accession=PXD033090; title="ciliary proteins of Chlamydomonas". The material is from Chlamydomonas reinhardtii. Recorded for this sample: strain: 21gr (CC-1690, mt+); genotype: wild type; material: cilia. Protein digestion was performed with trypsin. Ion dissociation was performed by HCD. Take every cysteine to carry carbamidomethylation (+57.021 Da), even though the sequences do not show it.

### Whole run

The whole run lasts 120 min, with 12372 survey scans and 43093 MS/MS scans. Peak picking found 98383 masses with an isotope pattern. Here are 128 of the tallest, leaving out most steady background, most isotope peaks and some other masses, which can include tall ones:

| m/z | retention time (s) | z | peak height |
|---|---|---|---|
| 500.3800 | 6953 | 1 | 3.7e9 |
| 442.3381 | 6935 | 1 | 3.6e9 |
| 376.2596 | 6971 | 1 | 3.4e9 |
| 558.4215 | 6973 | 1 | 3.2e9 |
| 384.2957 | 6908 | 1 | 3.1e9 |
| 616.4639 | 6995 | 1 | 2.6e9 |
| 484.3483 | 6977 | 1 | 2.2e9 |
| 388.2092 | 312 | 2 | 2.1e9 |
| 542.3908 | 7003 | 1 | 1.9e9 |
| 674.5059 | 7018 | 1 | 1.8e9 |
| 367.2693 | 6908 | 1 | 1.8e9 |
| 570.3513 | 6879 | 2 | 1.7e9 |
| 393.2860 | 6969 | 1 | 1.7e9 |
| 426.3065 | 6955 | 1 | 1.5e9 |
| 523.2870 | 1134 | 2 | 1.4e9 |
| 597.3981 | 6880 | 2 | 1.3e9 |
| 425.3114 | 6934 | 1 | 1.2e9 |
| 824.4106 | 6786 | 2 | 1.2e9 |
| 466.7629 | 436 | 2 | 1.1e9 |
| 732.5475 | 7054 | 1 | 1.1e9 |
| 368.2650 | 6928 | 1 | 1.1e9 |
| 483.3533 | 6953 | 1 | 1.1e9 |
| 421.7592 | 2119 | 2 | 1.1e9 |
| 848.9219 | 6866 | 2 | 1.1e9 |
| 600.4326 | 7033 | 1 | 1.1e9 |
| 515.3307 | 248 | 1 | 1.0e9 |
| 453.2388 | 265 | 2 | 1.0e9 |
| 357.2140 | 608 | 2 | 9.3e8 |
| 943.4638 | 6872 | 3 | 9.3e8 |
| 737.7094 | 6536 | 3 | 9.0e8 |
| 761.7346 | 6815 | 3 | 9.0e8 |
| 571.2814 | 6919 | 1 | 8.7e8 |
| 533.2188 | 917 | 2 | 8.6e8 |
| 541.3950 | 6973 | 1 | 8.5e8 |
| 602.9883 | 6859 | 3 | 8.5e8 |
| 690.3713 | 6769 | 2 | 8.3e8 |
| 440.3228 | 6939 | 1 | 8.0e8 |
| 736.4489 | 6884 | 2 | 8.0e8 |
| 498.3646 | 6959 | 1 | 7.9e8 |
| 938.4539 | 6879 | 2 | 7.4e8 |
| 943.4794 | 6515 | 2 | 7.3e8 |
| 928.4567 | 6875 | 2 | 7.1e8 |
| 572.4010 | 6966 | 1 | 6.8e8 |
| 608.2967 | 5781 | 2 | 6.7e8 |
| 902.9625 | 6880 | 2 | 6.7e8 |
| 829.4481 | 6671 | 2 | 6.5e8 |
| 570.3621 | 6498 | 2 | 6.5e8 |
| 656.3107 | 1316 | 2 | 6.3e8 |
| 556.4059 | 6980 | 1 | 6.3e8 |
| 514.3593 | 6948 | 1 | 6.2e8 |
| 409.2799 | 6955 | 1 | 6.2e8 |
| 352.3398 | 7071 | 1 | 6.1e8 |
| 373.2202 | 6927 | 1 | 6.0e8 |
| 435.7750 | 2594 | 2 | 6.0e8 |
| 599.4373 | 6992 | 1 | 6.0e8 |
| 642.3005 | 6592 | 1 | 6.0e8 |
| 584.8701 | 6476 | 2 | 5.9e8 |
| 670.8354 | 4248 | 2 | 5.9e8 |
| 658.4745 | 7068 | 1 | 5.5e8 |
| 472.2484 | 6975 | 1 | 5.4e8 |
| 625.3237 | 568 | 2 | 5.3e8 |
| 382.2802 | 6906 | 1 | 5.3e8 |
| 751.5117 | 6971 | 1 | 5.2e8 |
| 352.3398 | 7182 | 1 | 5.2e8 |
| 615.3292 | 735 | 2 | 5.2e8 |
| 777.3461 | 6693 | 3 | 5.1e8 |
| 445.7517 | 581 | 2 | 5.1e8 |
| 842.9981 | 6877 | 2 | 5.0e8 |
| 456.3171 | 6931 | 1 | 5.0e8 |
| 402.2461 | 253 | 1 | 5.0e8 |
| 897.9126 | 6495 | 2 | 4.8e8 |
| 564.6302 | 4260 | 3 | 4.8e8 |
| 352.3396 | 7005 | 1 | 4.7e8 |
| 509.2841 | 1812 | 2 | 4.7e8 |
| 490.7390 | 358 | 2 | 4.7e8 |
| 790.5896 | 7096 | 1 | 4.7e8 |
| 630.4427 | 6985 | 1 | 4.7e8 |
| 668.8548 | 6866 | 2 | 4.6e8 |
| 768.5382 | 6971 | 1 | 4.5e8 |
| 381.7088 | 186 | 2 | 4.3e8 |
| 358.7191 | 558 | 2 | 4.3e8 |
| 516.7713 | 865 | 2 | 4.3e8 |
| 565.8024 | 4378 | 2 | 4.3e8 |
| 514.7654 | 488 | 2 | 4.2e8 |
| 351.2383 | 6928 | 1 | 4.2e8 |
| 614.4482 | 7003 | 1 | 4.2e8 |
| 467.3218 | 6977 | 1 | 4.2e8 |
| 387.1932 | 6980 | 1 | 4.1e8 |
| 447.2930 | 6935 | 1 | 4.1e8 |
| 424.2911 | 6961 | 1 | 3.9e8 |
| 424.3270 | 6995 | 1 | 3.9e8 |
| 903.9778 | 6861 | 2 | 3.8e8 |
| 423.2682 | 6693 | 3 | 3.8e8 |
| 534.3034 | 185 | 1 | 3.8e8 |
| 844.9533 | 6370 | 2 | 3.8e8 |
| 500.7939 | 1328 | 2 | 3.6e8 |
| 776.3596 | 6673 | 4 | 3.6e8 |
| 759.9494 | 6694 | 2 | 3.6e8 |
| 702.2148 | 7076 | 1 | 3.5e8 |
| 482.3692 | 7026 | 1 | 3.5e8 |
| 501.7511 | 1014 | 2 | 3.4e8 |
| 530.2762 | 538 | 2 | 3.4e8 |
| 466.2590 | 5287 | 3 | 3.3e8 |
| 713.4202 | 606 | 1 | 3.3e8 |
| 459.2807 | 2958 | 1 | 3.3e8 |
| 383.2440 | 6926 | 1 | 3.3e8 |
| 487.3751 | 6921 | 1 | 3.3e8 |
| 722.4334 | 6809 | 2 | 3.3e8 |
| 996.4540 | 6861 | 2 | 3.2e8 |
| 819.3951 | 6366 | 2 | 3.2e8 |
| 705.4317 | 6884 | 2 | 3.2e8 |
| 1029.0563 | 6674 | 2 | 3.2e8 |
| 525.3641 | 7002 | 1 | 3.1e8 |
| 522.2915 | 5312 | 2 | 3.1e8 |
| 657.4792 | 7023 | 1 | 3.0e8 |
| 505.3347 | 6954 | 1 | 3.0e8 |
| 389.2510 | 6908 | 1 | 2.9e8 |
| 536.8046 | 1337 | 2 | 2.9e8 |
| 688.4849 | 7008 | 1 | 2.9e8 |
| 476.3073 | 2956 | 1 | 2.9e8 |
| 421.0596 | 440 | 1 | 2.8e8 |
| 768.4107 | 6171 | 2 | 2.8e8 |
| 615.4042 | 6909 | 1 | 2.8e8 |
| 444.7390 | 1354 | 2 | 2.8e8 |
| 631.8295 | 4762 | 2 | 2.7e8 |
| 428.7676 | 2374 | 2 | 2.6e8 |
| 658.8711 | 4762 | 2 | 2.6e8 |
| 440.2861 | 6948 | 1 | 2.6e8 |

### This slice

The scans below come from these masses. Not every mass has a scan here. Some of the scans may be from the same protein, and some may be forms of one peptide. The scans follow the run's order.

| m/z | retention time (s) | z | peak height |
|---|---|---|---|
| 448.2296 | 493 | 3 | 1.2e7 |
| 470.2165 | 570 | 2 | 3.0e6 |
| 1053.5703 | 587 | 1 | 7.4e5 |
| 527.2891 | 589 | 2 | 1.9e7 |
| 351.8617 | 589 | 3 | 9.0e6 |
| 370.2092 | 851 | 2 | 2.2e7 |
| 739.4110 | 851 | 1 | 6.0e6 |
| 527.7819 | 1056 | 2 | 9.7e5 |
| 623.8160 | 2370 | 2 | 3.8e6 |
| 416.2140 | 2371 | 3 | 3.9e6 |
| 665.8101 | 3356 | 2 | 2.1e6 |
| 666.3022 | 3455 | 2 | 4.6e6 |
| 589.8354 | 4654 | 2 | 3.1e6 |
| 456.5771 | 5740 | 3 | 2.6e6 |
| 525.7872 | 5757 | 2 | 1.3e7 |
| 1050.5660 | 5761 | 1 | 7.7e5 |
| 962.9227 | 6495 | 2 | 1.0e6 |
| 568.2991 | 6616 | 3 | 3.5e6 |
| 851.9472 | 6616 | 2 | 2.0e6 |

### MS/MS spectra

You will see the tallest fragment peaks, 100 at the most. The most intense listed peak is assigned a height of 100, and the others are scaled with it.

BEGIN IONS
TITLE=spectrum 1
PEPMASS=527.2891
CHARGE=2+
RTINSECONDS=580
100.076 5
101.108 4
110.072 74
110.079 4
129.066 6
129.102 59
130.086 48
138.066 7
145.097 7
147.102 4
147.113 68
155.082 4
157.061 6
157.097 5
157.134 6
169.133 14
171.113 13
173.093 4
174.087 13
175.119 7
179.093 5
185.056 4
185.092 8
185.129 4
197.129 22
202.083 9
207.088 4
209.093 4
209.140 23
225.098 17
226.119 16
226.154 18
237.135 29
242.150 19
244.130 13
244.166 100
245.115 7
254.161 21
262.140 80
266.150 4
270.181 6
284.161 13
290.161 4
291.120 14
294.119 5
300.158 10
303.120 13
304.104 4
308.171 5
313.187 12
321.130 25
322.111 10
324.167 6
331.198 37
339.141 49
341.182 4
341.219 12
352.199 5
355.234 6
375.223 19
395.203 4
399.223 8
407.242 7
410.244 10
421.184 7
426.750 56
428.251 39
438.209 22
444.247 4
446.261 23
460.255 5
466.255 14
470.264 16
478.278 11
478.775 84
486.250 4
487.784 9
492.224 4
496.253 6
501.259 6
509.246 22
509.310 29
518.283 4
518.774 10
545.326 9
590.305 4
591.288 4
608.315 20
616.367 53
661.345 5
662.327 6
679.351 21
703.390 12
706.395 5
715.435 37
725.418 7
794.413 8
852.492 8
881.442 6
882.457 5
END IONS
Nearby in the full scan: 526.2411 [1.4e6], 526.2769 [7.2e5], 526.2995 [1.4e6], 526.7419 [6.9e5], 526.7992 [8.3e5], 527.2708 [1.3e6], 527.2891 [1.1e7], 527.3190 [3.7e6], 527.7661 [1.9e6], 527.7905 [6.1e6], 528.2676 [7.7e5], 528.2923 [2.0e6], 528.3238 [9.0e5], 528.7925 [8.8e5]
Fragment assignments: 147.11 -> y1 +K, 262.14 -> y2 +D, 375.22 -> y3 +I, 446.26 -> y4 +A, 545.33 -> y5 +V, 616.37 -> y6 +A, 715.44 -> y7 +V, 852.49 -> y8 +H, 426.75 -> y8 2+, 470.26 -> y9 2+ +S, 202.08 -> b2 +NS, 339.14 -> b3 +H, 438.21 -> b4 +V, 509.25 -> b5 +A, 608.32 -> b6 +V, 679.35 -> b7 +A, 129.10 -> y1-H2O, 130.09 -> y1-NH3, 244.13 -> y2-H2O, 245.12 -> y2-NH3, 428.25 -> y4-H2O, 185.06 -> b2-NH3, 321.13 -> b3-H2O, 322.11 -> b3-NH3, 421.18 -> b4-NH3, 492.22 -> b5-NH3, 590.31 -> b6-H2O, 591.29 -> b6-NH3, 661.35 -> b7-H2O, 662.33 -> b7-NH3, 174.09 -> a2, 518.28 -> precursor-H2O 2+, 518.77 -> precursor-NH3 2+, 157.13 -> int(AI-CO), 171.11 -> int(VA), 185.13 -> int(AI), 207.09 -> int(SH-H2O), 209.14 -> int(HV-CO), 225.10 -> int(SH), 237.14 -> int(HV), 242.15 -> int(AVA), 270.18 -> int(VAV), 300.16 -> int(AID), 308.17 -> int(HVA), 324.17 -> int(SHV), 341.22 -> int(VAVA), 355.23 -> int(AVAI), 395.20 -> int(SHVA), 399.22 -> int(VAID), 407.24 -> int(HVAV), 101.11 -> imm. K, 110.07 -> imm. H
Best match: NSHVAVAIDK - 99%
From: Dynein alpha chain, flagellar outer arm (ODA11, Q39610)

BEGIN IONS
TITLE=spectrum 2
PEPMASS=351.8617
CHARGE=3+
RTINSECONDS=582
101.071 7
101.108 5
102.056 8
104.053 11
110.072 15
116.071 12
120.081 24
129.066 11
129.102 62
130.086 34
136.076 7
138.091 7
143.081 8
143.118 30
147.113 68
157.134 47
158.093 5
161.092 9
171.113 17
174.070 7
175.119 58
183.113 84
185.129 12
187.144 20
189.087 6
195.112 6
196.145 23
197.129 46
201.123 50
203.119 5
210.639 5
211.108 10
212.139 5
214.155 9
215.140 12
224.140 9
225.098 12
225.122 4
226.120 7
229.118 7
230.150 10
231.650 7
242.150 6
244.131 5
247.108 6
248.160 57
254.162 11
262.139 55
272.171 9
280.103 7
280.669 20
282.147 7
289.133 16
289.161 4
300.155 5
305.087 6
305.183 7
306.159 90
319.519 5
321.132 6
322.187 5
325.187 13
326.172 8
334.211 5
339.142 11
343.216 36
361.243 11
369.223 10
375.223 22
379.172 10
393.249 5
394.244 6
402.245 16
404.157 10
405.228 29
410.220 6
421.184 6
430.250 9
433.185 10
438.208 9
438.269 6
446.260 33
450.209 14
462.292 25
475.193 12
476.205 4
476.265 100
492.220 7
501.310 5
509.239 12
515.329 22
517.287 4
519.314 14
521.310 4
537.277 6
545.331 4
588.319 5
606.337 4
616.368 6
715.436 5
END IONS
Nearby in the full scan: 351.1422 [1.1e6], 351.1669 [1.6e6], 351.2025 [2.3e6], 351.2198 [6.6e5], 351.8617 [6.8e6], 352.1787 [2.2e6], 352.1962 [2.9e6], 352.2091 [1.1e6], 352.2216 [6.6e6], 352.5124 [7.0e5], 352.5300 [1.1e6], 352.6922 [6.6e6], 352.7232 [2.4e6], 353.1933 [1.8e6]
The same neutral mass as scan 1, at another charge and at about the same time. Recurring here: scan 1's b5, y1, y2, y3, y4, y5, y6 and y7.
Fragment assignments: 147.11 -> y1 +K, 262.14 -> y2 +D, 375.22 -> y3 +I, 446.26 -> y4 +A, 545.33 -> y5 +V, 616.37 -> y6 +A, 715.44 -> y7 +V, 339.14 -> b3 +NSH, 438.21 -> b4 +V, 509.24 -> b5 +A, 129.10 -> y1-H2O, 130.09 -> y1-NH3, 244.13 -> y2-H2O, 321.13 -> b3-H2O, 421.18 -> b4-NH3, 492.22 -> b5-NH3, 101.11 -> imm. K, 110.07 -> imm. H
Best match: NSHVAVAIDK - 99%
From: Dynein alpha chain, flagellar outer arm (ODA11, Q39610)

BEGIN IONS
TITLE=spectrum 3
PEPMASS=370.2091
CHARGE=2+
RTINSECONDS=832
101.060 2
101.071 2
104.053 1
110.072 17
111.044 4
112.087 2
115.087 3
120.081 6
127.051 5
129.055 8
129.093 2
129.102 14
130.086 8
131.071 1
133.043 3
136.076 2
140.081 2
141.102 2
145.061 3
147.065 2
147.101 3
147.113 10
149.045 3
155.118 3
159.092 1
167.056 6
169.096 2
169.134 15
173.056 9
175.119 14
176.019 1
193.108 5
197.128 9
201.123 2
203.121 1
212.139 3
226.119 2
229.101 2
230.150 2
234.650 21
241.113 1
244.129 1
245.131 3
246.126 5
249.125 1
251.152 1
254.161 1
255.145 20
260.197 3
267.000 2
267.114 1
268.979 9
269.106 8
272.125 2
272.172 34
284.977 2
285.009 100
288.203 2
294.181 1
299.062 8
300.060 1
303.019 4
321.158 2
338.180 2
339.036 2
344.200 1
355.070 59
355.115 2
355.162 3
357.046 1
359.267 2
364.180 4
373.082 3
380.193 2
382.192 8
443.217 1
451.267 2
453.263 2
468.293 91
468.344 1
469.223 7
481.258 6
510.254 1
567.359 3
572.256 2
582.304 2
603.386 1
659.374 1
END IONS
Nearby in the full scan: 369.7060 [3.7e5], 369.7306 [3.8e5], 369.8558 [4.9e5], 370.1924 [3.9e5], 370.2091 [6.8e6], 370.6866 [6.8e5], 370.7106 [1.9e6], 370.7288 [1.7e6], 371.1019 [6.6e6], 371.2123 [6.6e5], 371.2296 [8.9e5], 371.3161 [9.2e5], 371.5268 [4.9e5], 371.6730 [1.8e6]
Fragment assignments: 175.12 -> y1 +R, 272.17 -> y2 +P, 468.29 -> y4 +PV, 234.65 -> y4 2+, 567.36 -> y5 +V, 173.06 -> b2 +GD, 272.13 -> b3 +V, 254.16 -> y2-H2O, 255.15 -> y2-NH3, 451.27 -> y4-NH3, 145.06 -> a2, 244.13 -> a3, 294.18 -> int(PVP), 112.09 -> imm. R-NH3
Best match: GDVPVPR - 75%
From: Dynein alpha chain, flagellar outer arm (ODA11, Q39610), if the peptide is right

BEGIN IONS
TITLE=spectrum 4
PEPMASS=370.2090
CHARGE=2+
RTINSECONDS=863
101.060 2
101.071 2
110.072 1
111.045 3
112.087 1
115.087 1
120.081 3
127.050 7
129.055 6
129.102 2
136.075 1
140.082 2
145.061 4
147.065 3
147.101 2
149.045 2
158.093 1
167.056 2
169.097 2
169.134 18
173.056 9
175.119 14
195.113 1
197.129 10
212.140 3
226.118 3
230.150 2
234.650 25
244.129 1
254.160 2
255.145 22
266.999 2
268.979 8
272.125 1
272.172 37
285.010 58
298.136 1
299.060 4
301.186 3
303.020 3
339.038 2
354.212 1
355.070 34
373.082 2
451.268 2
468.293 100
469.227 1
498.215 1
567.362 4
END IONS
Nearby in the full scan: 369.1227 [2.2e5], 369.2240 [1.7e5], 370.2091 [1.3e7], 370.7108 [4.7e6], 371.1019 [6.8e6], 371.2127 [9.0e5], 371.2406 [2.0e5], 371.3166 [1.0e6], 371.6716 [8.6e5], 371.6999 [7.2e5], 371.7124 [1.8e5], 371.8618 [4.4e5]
Fragment assignments: 175.12 -> y1 +R, 272.17 -> y2 +P, 468.29 -> y4 +PV, 234.65 -> y4 2+, 567.36 -> y5 +V, 173.06 -> b2 +GD, 272.13 -> b3 +V, 158.09 -> y1-NH3, 254.16 -> y2-H2O, 255.15 -> y2-NH3, 354.21 -> y3-NH3, 451.27 -> y4-NH3, 145.06 -> a2, 244.13 -> a3, 169.13 -> int(VP-CO), 197.13 -> int(VP), 112.09 -> imm. R-NH3
Best match: GDVPVPR - 90%
From: Dynein alpha chain, flagellar outer arm (ODA11, Q39610)

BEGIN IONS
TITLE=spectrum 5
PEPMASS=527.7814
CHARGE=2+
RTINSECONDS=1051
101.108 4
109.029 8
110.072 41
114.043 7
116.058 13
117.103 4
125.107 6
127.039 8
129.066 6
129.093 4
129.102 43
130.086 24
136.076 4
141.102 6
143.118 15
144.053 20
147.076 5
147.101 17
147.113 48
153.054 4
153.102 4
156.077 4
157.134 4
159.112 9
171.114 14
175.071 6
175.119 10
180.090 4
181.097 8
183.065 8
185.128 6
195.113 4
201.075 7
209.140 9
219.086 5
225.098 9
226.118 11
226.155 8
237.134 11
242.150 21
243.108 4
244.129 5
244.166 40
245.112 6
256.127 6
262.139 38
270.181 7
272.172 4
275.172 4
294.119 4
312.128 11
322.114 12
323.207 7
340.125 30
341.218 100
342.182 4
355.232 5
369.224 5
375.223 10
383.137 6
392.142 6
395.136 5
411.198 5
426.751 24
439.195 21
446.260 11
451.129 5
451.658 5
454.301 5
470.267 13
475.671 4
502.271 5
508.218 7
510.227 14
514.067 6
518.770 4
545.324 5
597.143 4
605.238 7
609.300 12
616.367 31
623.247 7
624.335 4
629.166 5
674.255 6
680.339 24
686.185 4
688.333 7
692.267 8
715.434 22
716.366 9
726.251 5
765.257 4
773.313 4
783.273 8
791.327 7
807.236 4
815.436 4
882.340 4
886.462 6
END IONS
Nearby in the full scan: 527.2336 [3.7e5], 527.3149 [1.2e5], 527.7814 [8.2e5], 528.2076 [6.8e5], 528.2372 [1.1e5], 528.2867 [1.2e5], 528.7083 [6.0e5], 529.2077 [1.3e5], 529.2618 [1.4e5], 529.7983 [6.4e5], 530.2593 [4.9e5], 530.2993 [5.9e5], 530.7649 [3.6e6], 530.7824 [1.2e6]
Relative to scan 1, this peptide measures about 0.98 Da heavier. Recurring here: that scan's y2, y3, y4, y5, y6, y7, y8 2+ and y9 2+. Moved by the same mass: that scan's b3 to 340.13, b4 to 439.20, b5 to 510.23, b6 to 609.30, b7 to 680.34.
Fragment assignments: 147.11 -> y1 +K, 262.14 -> y2 +D, 375.22 -> y3 +I, 446.26 -> y4 +A, 545.32 -> y5 +V, 616.37 -> y6 +A, 715.43 -> y7 +V, 426.75 -> y8 2+ +H, 470.27 -> y9 2+ +S, 340.13 -> b3 +N[+0.9840]SH, 439.20 -> b4 +V, 510.23 -> b5 +A, 609.30 -> b6 +V, 680.34 -> b7 +A, 129.10 -> y1-H2O, 130.09 -> y1-NH3, 244.13 -> y2-H2O, 245.11 -> y2-NH3, 322.11 -> b3-H2O, 175.07 -> a2, 312.13 -> a3, 411.20 -> a4, 518.77 -> precursor-H2O 2+, 242.15 -> int(AVA), 270.18 -> int(VAV), 341.22 -> int(VAVA), 355.23 -> int(AVAI), 101.11 -> imm. K, 110.07 -> imm. H
Best match: N[+0.9840]SHVAVAIDK - 99%
From: Dynein alpha chain, flagellar outer arm (ODA11, Q39610)

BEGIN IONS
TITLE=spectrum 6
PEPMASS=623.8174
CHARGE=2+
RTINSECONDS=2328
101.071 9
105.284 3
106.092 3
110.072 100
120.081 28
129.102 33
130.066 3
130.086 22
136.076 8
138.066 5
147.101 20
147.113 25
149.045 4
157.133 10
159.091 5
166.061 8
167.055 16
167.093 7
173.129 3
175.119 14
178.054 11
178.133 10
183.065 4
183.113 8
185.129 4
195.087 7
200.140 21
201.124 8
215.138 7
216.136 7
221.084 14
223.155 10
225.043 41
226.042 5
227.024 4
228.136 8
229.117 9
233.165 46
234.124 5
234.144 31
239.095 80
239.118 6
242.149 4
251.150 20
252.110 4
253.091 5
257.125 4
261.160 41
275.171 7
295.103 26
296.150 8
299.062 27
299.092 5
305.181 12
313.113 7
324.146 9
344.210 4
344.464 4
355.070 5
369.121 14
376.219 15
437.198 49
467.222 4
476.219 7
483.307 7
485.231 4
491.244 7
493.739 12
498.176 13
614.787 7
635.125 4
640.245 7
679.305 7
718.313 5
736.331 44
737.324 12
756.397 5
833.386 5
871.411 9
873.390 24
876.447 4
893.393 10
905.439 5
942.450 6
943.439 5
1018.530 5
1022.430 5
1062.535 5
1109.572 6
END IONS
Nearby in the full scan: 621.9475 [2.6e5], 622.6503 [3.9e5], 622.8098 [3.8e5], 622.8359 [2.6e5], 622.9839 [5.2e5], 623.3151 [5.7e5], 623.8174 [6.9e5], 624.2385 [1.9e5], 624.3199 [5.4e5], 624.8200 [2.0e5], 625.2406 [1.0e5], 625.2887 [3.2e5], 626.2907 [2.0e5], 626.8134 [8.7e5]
Fragment assignments: 147.11 -> y1 +K, 234.14 -> y2 +S, 305.18 -> y3 +A, 376.22 -> y4 +A, 491.24 -> y5 +D, 679.31 -> y7 +GM, 736.33 -> y8 +G, 873.39 -> y9 +H, 437.20 -> y9 2+, 493.74 -> y10 2+ +L, 261.16 -> b2 +LF, 871.41 -> b8, 942.45 -> b9 +A, 129.10 -> y1-H2O, 130.09 -> y1-NH3, 216.14 -> y2-H2O, 718.31 -> y8-H2O, 485.23 -> y10-NH3 2+, 233.17 -> a2, 167.09 -> int(HG-CO), 195.09 -> int(HG), 223.16 -> int(LH-CO), 251.15 -> int(LH), 252.11 -> int(HGG), 110.07 -> imm. H, 120.08 -> imm. F
Best match: LFLHGGMDAASK - 99%
From: Dynein alpha chain, flagellar outer arm (ODA11, Q39610)

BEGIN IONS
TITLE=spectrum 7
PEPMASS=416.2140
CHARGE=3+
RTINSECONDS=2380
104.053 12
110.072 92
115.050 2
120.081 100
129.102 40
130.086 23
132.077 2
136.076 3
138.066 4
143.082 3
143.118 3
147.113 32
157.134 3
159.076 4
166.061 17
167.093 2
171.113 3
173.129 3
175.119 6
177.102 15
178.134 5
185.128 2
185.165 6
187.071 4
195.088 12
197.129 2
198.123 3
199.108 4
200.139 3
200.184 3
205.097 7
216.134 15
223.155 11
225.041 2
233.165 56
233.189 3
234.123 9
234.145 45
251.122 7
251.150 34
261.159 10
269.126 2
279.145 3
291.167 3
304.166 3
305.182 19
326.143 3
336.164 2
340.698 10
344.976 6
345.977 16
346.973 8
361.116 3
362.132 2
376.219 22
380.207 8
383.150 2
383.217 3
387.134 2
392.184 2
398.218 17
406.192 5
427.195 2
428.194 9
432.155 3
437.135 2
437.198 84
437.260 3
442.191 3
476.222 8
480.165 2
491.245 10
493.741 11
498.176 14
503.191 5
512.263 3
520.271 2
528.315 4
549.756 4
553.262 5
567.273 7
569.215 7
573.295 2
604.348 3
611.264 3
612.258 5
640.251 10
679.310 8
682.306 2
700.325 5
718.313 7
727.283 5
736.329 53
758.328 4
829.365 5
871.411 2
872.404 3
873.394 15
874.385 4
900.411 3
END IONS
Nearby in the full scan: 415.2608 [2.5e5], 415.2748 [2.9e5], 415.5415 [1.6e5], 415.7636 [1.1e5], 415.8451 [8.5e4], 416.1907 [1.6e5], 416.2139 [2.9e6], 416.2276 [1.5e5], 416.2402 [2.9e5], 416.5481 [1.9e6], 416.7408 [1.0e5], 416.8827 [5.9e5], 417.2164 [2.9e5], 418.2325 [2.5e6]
Same neutral mass as scan 6, in a different charge state. Shared peaks include scan 6's y3, y4, y5, y7, y8, y9, y9 2+ and y10 2+.
Fragment assignments: 147.11 -> y1 +K, 234.15 -> y2 +S, 305.18 -> y3 +A, 376.22 -> y4 +A, 491.25 -> y5 +D, 679.31 -> y7 +GM, 736.33 -> y8 +G, 873.39 -> y9 +H, 437.20 -> y9 2+, 493.74 -> y10 2+ +L, 567.27 -> y11 2+ +F, 261.16 -> b2 +LF, 871.41 -> b8, 129.10 -> y1-H2O, 130.09 -> y1-NH3, 216.13 -> y2-H2O, 718.31 -> y8-H2O, 428.19 -> y9-H2O 2+, 233.17 -> a2, 115.05 -> int(GG), 143.08 -> int(AA), 159.08 -> int(AS), 167.09 -> int(HG-CO), 187.07 -> int(DA), 195.09 -> int(HG), 223.16 -> int(LH-CO), 251.15 -> int(LH), 361.12 -> int(GGMD), 383.15 -> int(HGGM), 398.22 -> int(FLH), 104.05 -> imm. M, 110.07 -> imm. H, 120.08 -> imm. F
Best match: LFLHGGMDAASK - 99%
From: Dynein alpha chain, flagellar outer arm (ODA11, Q39610)

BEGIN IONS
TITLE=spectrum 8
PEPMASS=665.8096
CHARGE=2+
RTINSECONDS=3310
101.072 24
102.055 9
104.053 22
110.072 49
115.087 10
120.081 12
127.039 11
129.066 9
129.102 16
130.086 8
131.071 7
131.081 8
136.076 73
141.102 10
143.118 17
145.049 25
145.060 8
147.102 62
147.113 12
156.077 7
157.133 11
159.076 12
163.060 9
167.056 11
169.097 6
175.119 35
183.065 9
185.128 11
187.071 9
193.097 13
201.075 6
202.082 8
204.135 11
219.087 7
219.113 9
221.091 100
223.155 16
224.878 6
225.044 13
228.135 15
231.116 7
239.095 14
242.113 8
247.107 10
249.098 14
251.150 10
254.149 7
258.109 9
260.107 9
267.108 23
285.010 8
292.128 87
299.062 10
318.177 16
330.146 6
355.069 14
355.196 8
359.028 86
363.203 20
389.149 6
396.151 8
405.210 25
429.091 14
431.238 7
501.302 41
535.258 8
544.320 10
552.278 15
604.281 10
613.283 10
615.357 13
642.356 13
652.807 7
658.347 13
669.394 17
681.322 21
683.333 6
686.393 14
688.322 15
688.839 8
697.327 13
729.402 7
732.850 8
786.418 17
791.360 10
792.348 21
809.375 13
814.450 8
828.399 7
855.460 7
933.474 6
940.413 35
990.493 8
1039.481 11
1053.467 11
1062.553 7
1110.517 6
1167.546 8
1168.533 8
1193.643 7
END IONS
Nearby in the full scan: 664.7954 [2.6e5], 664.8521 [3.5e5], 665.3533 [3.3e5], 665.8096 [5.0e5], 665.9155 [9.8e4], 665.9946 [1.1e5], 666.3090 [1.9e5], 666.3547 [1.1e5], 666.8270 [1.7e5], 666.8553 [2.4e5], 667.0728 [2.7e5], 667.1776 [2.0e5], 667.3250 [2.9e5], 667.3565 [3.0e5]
Fragment assignments: 147.11 -> y1 +K, 204.14 -> y2 +G, 318.18 -> y3 +N, 405.21 -> y4 +S, 552.28 -> y5 +F, 681.32 -> y6 +E, 809.38 -> y7 +Q, 940.41 -> y8 +M, 1039.48 -> y9 +V, 1110.52 -> y10 +A, 1167.55 -> y11 +G, 221.09 -> b2 +YG, 292.13 -> b3 +A, 129.10 -> y1-H2O, 130.09 -> y1-NH3, 535.26 -> y5-NH3, 791.36 -> y7-H2O, 792.35 -> y7-NH3, 193.10 -> a2, 228.14 -> int(GAV), 389.15 -> int(MQE), 101.07 -> imm. Q, 102.06 -> imm. E, 104.05 -> imm. M, 120.08 -> imm. F, 136.08 -> imm. Y
Best match: YGAVMQEFSNGK - 99%
From: Dynein alpha chain, flagellar outer arm (ODA11, Q39610)

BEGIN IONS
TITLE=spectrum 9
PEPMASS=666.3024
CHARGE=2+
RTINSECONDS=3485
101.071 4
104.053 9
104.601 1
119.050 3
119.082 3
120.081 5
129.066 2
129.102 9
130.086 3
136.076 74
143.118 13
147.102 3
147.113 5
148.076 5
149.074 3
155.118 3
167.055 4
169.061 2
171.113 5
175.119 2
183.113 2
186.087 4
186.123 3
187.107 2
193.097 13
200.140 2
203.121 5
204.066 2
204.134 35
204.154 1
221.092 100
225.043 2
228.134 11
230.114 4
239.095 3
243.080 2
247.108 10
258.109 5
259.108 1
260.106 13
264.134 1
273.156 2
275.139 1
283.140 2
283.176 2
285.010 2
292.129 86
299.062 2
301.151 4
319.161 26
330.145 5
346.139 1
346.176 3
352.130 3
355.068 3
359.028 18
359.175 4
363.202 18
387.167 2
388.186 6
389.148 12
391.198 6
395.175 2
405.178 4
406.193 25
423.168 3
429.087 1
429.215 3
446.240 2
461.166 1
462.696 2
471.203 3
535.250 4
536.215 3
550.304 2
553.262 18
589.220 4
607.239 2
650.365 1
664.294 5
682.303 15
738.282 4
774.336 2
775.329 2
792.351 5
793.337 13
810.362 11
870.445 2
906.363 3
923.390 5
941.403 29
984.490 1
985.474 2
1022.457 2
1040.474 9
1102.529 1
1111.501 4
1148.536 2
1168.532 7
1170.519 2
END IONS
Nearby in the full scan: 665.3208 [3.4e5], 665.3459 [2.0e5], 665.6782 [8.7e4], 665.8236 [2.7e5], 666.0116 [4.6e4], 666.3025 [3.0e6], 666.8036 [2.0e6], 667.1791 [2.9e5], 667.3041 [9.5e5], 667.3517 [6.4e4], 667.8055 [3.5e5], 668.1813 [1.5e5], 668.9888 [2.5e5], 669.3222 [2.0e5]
Relative to scan 8, this peptide measures about 0.99 Da heavier. Recurring here: scan 8's b2, b3, y1 and y2. Shifted by that mass: that scan's y3 to 319.16, y4 to 406.19, y5 to 553.26, y6 to 682.30, y7 to 810.36.
Fragment assignments: 147.11 -> y1 +K, 204.13 -> y2 +G, 319.16 -> y3 +N[+0.9840], 406.19 -> y4 +S, 553.26 -> y5 +F, 682.30 -> y6 +E, 810.36 -> y7 +Q, 941.40 -> y8 +M, 471.20 -> y8 2+, 1040.47 -> y9 +V, 1111.50 -> y10 +A, 1168.53 -> y11 +G, 221.09 -> b2 +YG, 292.13 -> b3 +A, 391.20 -> b4 +V, 129.10 -> y1-H2O, 130.09 -> y1-NH3, 186.12 -> y2-H2O, 187.11 -> y2-NH3, 301.15 -> y3-H2O, 388.19 -> y4-H2O, 535.25 -> y5-H2O, 664.29 -> y6-H2O, 792.35 -> y7-H2O, 793.34 -> y7-NH3, 923.39 -> y8-H2O, 462.70 -> y8-NH3 2+, 1022.46 -> y9-H2O, 193.10 -> a2, 264.13 -> a3, 363.20 -> a4, 129.07 -> int(GA), 143.12 -> int(AV-CO), 171.11 -> int(AV), 228.13 -> int(GAV), 230.11 -> int(QE-CO), 258.11 -> int(QE), 260.11 -> int(MQ), 359.18 -> int(VMQ), 387.17 -> int(QEF-H2O), 389.15 -> int(MQE), 405.18 -> int(QEF), 536.22 -> int(MQEF), 101.07 -> imm. Q, 104.05 -> imm. M, 120.08 -> imm. F, 136.08 -> imm. Y
Best match: YGAVMQEFSN[+0.9840]GK - 99%
From: Dynein alpha chain, flagellar outer arm (ODA11, Q39610)

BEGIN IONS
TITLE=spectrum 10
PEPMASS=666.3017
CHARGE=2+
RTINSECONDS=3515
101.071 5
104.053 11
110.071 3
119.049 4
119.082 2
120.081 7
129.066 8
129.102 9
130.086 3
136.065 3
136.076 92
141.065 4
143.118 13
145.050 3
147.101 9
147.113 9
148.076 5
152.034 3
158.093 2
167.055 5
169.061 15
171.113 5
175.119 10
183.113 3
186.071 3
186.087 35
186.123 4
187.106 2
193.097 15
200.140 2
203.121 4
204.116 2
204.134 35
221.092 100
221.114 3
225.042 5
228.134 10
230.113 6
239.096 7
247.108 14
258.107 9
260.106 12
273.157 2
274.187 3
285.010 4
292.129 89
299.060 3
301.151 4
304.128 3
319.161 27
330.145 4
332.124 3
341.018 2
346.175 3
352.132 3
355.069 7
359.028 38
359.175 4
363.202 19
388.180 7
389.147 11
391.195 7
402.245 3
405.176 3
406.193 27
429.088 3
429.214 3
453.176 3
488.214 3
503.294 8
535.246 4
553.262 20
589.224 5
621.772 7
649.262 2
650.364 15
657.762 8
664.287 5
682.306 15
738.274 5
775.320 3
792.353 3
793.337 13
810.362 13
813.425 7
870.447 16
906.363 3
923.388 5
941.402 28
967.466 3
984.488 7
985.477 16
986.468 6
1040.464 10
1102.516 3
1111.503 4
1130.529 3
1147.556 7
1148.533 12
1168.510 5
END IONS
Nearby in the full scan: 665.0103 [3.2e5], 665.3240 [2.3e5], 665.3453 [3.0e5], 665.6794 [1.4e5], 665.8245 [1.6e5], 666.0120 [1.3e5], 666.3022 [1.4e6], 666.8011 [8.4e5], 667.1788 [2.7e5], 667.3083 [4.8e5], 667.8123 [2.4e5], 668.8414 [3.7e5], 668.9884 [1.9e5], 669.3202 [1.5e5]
Same precursor as scan 9. The peaks in common include scan 9's y3, y4, y5, y6, y7, y8, y9 and y10.
Fragment assignments: 147.11 -> y1 +K, 204.13 -> y2 +G, 319.16 -> y3 +N[+0.9840], 406.19 -> y4 +S, 553.26 -> y5 +F, 682.31 -> y6 +E, 810.36 -> y7 +Q, 941.40 -> y8 +M, 1040.46 -> y9 +V, 1111.50 -> y10 +A, 221.09 -> b2 +YG, 292.13 -> b3 +A, 391.20 -> b4 +V, 129.10 -> y1-H2O, 130.09 -> y1-NH3, 186.12 -> y2-H2O, 187.11 -> y2-NH3, 301.15 -> y3-H2O, 388.18 -> y4-H2O, 535.25 -> y5-H2O, 664.29 -> y6-H2O, 792.35 -> y7-H2O, 793.34 -> y7-NH3, 923.39 -> y8-H2O, 193.10 -> a2, 363.20 -> a4, 129.07 -> int(GA), 143.12 -> int(AV-CO), 171.11 -> int(AV), 228.13 -> int(GAV), 230.11 -> int(QE-CO), 258.11 -> int(QE), 260.11 -> int(MQ), 359.18 -> int(VMQ), 389.15 -> int(MQE), 405.18 -> int(QEF), 488.21 -> int(VMQE), 101.07 -> imm. Q, 104.05 -> imm. M, 120.08 -> imm. F, 136.08 -> imm. Y
Best match: YGAVMQEFSN[+0.9840]GK - 99%
From: Dynein alpha chain, flagellar outer arm (ODA11, Q39610)

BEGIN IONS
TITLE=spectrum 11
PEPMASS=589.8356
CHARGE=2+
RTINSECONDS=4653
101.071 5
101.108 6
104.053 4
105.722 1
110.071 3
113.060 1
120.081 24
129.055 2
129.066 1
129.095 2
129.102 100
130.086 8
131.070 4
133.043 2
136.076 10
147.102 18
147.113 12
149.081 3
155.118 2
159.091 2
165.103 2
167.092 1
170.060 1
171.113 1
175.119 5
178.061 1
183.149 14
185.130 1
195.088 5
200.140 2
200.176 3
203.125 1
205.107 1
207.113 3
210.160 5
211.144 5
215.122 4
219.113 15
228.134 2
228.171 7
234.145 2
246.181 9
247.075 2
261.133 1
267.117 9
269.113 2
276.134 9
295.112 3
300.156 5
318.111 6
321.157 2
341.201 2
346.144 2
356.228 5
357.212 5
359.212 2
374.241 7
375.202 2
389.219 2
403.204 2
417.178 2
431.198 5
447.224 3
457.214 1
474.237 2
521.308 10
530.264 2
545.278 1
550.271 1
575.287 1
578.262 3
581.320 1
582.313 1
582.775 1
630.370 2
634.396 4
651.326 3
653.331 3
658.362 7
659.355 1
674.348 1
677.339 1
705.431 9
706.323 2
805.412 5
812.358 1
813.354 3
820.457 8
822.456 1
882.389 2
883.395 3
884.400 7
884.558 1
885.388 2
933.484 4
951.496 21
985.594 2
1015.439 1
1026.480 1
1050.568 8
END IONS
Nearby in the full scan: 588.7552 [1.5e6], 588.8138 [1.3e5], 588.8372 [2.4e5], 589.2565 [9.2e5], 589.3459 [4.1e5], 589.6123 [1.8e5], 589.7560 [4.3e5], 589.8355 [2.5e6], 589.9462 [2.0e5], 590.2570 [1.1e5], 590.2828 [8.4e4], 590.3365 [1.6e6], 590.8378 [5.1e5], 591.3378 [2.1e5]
Fragment assignments: 147.11 -> y1 +K, 246.18 -> y2 +V, 374.24 -> y3 +Q, 521.31 -> y4 +F, 634.40 -> y5 +L, 705.43 -> y6 +A, 820.46 -> y7 +D, 951.50 -> y8 +M, 1050.57 -> y9 +V, 228.17 -> b2 +KV, 359.21 -> b3 +M, 474.24 -> b4 +D, 545.28 -> b5 +A, 658.36 -> b6 +L, 933.48 -> b8 +FQ, 129.10 -> y1-H2O, 130.09 -> y1-NH3, 356.23 -> y3-H2O, 357.21 -> y3-NH3, 210.16 -> b2-H2O, 211.14 -> b2-NH3, 341.20 -> b3-H2O, 457.21 -> b4-NH3, 101.11 -> a1, 200.18 -> a2, 581.32 -> precursor-NH3 2+, 300.16 -> int(DAL), 318.11 -> int(MDA), 346.14 -> int(VMD), 375.20 -> int(FQV), 389.22 -> int(LFQ), 417.18 -> int(VMDA), 431.20 -> int(MDAL), 447.22 -> int(DALF), 101.07 -> imm. Q, 104.05 -> imm. M, 120.08 -> imm. F
Best match: KVMDALFQVK - 99%
From: Dynein alpha chain, flagellar outer arm (ODA11, Q39610)

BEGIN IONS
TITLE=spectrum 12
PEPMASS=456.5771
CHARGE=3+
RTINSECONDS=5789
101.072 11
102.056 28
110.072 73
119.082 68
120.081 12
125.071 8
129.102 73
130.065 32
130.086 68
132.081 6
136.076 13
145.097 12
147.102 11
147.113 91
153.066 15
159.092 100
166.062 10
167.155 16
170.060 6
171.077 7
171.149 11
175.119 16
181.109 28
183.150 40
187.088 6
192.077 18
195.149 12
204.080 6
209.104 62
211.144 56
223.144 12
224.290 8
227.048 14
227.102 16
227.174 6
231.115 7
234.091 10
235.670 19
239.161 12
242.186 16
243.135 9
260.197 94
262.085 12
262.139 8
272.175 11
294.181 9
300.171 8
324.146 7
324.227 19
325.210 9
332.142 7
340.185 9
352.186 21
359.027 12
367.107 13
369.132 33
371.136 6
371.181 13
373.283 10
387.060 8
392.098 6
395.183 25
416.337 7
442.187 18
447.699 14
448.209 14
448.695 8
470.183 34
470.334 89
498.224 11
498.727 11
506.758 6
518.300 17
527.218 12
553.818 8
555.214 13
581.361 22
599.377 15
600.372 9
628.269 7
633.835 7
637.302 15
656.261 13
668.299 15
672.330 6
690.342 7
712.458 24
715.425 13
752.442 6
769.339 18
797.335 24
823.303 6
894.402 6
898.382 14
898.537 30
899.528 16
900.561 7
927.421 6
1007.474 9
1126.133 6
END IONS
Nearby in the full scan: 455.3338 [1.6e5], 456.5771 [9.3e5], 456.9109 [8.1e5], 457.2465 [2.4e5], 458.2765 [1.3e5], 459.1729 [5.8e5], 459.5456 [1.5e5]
Fragment assignments: 147.11 -> y1 +K, 260.20 -> y2 +L, 373.28 -> y3 +I, 470.33 -> y4 +P, 235.67 -> y4 2+, 599.38 -> y5 +E, 712.46 -> y6 +L, 898.54 -> y7 +W, 518.30 -> y8 2+ +H, 553.82 -> y9 2+ +A, 633.84 -> y10 2+ +C, 262.09 -> b2 +TC, 470.18 -> b4 +AH, 656.26 -> b5 +W, 769.34 -> b6 +L, 898.38 -> b7 +E, 498.22 -> b8 2+ +P, 129.10 -> y1-H2O, 130.09 -> y1-NH3, 242.19 -> y2-H2O, 581.36 -> y5-H2O, 234.09 -> a2, 442.19 -> a4, 628.27 -> a5, 324.23 -> int(PIL), 340.19 -> int(LEP), 369.13 -> int(CAH), 395.18 -> int(AHW), 555.21 -> int(CAHW), 102.06 -> imm. E, 110.07 -> imm. H, 159.09 -> imm. W, 498.73 -> b8 2+ M+1
Best match: TCAHWLEPILK - 99%
From: Dynein alpha chain, flagellar outer arm (ODA11, Q39610)

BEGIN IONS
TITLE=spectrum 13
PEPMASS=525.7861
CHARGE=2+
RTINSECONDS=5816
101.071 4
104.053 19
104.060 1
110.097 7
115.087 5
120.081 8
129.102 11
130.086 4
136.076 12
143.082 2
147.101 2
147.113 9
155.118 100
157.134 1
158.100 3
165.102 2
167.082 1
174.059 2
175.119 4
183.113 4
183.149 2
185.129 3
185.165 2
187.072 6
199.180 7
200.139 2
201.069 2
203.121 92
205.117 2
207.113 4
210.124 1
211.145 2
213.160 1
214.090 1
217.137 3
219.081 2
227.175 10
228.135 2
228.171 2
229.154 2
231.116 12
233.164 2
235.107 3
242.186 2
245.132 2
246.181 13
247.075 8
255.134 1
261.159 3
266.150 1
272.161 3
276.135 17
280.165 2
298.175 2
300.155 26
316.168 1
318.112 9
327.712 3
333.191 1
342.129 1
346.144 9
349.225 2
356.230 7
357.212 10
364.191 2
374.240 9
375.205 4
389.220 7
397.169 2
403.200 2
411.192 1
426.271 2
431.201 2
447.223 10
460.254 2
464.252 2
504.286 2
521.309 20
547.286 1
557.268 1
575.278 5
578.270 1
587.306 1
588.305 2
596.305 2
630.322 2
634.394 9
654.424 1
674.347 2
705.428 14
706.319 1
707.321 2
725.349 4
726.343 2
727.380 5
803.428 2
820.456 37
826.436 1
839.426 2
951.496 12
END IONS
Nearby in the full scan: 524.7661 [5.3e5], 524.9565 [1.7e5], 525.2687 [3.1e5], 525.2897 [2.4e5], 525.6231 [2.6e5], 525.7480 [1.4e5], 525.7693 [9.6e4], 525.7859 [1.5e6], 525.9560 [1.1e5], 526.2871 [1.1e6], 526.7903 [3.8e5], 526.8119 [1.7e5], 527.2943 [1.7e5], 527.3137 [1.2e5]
Compared with scan 11, this peptide measures about 128.10 Da lighter. Shared peaks include that scan's y1, y2, y3, y4, y5, y6, y7 and y8. Shifted by that mass: that scan's b3 to 231.12 (b2 here), b4 to 346.14 (b3 here).
Fragment assignments: 147.11 -> y1 +K, 246.18 -> y2 +V, 374.24 -> y3 +Q, 521.31 -> y4 +F, 261.16 -> y4 2+, 634.39 -> y5 +L, 705.43 -> y6 +A, 820.46 -> y7 +D, 951.50 -> y8 +M, 231.12 -> b2 +VM, 346.14 -> b3 +D, 129.10 -> y1-H2O, 130.09 -> y1-NH3, 228.17 -> y2-H2O, 229.15 -> y2-NH3, 356.23 -> y3-H2O, 357.21 -> y3-NH3, 504.29 -> y4-NH3, 803.43 -> y7-NH3, 203.12 -> a2, 157.13 -> int(AL-CO), 185.13 -> int(AL), 187.07 -> int(DA), 200.14 -> int(QV-CO), 219.08 -> int(MD-CO), 228.14 -> int(QV), 247.08 -> int(MD), 276.14 -> int(FQ), 300.16 -> int(DAL), 318.11 -> int(MDA), 375.21 -> int(FQV), 389.22 -> int(LFQ), 447.22 -> int(DALF), 460.25 -> int(ALFQ), 101.07 -> imm. Q, 104.05 -> imm. M, 120.08 -> imm. F
Best match: VMDALFQVK - 99%
From: Dynein alpha chain, flagellar outer arm (ODA11, Q39610)

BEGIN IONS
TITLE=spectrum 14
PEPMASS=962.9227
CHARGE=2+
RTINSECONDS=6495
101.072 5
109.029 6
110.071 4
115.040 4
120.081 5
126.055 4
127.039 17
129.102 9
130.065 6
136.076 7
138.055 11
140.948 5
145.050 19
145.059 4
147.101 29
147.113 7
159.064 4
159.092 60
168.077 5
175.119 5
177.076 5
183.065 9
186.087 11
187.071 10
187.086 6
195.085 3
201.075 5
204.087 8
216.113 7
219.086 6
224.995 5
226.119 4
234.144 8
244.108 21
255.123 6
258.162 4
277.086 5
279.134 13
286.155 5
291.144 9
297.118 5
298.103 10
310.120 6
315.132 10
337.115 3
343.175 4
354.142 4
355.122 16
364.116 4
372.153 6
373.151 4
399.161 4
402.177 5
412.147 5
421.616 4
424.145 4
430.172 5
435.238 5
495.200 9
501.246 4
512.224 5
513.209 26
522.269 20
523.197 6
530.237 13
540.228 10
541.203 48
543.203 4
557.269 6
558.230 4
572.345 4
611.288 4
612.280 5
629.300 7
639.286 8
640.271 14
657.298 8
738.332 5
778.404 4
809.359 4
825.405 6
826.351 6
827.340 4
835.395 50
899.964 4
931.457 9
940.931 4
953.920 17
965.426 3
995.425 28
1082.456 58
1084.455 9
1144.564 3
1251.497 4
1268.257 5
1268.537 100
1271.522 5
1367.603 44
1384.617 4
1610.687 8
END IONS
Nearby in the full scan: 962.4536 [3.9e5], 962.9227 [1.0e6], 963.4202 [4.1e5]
Fragment assignments: 279.13 -> y2 +PY, 435.24 -> y3 +R, 522.27 -> y4 +S, 835.40 -> y7 +PSE, 995.43 -> y8 +C, 1082.46 -> y9 +S, 1268.54 -> y10 +W, 1367.60 -> y11 +V, 186.09 -> b2 +QG, 315.13 -> b3 +E, 372.15 -> b4 +G, 558.23 -> b5 +W, 657.30 -> b6 +V, 168.08 -> b2-H2O, 297.12 -> b3-H2O, 298.10 -> b3-NH3, 354.14 -> b4-H2O, 355.12 -> b4-NH3, 541.20 -> b5-NH3, 639.29 -> b6-H2O, 640.27 -> b6-NH3, 826.35 -> b7-NH3, 101.07 -> a1, 530.24 -> a5, 629.30 -> a6, 953.92 -> precursor-H2O 2+, 187.07 -> int(GE), 216.11 -> int(GW-CO), 244.11 -> int(GW), 258.16 -> int(WV-CO), 286.16 -> int(WV), 343.18 -> int(GWV), 373.15 -> int(EGW), 430.17 -> int(GEGW), 557.27 -> int(PSESR), 136.08 -> imm. Y, 159.09 -> imm. W
Best match: QGEGWVWSCPSESRPY - 99%
From: Dynein alpha chain, flagellar outer arm (ODA11, Q39610)

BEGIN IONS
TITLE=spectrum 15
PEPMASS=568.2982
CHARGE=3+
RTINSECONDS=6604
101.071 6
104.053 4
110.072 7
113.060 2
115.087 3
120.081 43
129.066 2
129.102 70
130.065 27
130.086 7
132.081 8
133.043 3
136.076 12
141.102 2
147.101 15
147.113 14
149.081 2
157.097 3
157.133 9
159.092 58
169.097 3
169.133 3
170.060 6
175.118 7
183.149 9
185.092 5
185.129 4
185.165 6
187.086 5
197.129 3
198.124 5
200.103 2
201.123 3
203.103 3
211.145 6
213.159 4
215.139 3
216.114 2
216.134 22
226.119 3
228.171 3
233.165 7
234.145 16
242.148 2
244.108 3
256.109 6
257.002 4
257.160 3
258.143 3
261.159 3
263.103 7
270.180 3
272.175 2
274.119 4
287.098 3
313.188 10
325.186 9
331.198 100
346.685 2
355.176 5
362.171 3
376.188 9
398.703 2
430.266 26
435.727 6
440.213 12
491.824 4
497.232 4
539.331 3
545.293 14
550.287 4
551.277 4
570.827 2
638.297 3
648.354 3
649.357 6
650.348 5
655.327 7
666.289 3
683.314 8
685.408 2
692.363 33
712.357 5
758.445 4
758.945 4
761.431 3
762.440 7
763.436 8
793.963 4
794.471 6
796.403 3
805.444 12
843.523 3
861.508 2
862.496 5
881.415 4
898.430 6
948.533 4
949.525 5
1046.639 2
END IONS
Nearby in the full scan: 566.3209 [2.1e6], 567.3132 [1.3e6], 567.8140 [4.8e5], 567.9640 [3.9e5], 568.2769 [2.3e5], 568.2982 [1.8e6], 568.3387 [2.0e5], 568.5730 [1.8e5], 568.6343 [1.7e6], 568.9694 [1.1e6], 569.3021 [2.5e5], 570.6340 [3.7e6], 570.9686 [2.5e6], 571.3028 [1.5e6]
Fragment assignments: 147.11 -> y1 +K, 234.15 -> y2 +S, 331.20 -> y3 +P, 430.27 -> y4 +V, 545.29 -> y5 +D, 692.36 -> y6 +F, 346.69 -> y6 2+, 805.44 -> y7 +L, 216.13 -> b2 +SK, 313.19 -> b3 +P, 157.10 -> b3 2+, 712.36 -> b7, 129.10 -> y1-H2O, 130.09 -> y1-NH3, 198.12 -> b2-H2O, 881.42 -> b8-NH3, 169.13 -> int(VP-CO), 183.15 -> int(PL-CO), 185.09 -> int(PS), 197.13 -> int(VP), 211.15 -> int(PL), 216.11 -> int(GW-CO), 233.17 -> int(LF-CO), 244.11 -> int(GW), 261.16 -> int(LF), 263.10 -> int(FD), 287.10 -> int(NDG), 325.19 -> int(PLN), 362.17 -> int(FDV), 376.19 -> int(LFD), 440.21 -> int(PLND), 497.23 -> int(PLNDG), 683.31 -> int(PLNDGW), 120.08 -> imm. F, 159.09 -> imm. W
Best match: SKPLNDGWLFDVPSK - 99%
From: Dynein alpha chain, flagellar outer arm (ODA11, Q39610)

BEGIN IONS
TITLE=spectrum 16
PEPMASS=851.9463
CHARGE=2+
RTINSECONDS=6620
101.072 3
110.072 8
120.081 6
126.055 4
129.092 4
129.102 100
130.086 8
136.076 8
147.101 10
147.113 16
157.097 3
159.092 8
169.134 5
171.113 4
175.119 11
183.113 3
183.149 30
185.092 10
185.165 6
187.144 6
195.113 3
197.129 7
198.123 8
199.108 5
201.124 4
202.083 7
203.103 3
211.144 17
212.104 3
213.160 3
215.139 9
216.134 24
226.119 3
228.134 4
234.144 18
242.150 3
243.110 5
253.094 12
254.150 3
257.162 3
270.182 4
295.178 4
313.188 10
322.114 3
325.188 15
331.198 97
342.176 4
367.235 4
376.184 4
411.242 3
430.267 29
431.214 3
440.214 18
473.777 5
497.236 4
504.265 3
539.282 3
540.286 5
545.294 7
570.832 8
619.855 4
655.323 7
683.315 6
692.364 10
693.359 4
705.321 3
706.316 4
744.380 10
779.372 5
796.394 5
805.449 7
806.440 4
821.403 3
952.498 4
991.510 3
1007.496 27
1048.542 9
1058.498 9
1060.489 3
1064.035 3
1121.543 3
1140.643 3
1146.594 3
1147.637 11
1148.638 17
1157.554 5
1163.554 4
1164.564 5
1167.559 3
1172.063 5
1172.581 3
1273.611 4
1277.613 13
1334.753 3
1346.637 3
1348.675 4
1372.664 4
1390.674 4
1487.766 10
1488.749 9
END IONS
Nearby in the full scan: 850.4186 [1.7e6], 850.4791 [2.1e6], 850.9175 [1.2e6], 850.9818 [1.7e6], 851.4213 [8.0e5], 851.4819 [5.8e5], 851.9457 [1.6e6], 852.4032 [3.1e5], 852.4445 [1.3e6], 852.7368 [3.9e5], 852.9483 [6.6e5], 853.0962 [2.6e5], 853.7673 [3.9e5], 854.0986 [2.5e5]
Same neutral mass as scan 15, at another charge and at about the same time. Recurring here: scan 15's b3, y1, y2, y3, y4, y5, y6 and y7.
Fragment assignments: 147.11 -> y1 +K, 234.14 -> y2 +S, 331.20 -> y3 +P, 430.27 -> y4 +V, 545.29 -> y5 +D, 692.36 -> y6 +F, 805.45 -> y7 +L, 991.51 -> y8 +W, 1048.54 -> y9 +G, 1163.55 -> y10 +D, 1277.61 -> y11 +N, 1390.67 -> y12 +L, 1487.77 -> y13 +P, 744.38 -> y13 2+, 216.13 -> b2 +SK, 313.19 -> b3 +P, 1273.61 -> b11, 1372.66 -> b12 +V, 129.10 -> y1-H2O, 130.09 -> y1-NH3, 198.12 -> b2-H2O, 199.11 -> b2-NH3, 295.18 -> b3-H2O, 325.19 -> int(PLN), 376.18 -> int(LFD), 440.21 -> int(PLND), 497.24 -> int(PLNDG), 683.32 -> int(PLNDGW), 120.08 -> imm. F, 159.09 -> imm. W, 1164.56 -> y10 M+1
Best match: SKPLNDGWLFDVPSK - 99%
From: Dynein alpha chain, flagellar outer arm (ODA11, Q39610)

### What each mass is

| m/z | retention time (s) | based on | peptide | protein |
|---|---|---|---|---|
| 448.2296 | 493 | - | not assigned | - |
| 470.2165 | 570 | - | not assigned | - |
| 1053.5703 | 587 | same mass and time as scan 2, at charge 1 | NSHVAVAIDK | ODA11 |
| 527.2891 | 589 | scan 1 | NSHVAVAIDK | ODA11 |
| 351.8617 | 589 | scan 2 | NSHVAVAIDK | ODA11 |
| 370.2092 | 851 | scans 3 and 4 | GDVPVPR | ODA11 |
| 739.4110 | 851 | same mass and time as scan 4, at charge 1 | GDVPVPR | ODA11 |
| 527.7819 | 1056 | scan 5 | N[+0.9840]SHVAVAIDK | ODA11 |
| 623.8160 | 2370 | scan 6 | LFLHGGMDAASK | ODA11 |
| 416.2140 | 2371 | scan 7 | LFLHGGMDAASK | ODA11 |
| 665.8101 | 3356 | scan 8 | YGAVMQEFSNGK | ODA11 |
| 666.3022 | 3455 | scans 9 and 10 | YGAVMQEFSN[+0.9840]GK | ODA11 |
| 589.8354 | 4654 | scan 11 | KVMDALFQVK | ODA11 |
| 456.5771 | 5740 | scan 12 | TCAHWLEPILK | ODA11 |
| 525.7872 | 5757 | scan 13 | VMDALFQVK | ODA11 |
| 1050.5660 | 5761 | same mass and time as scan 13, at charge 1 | VMDALFQVK | ODA11 |
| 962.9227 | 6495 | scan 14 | QGEGWVWSCPSESRPY | ODA11 |
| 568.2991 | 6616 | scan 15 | SKPLNDGWLFDVPSK | ODA11 |
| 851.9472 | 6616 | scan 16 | SKPLNDGWLFDVPSK | ODA11 |

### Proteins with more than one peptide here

- Scans 1, 2, 4, 5, 6, 7, 8, 9, 10, 11, 12, 13, 14, 15 and 16: 9 peptides of Dynein alpha chain, flagellar outer arm (ODA11, Q39610). These scans cover residues 634-649, 739-748, 774-791, 853-889 and 990-999 of its 4499 residues. Scan 3 may belong here too.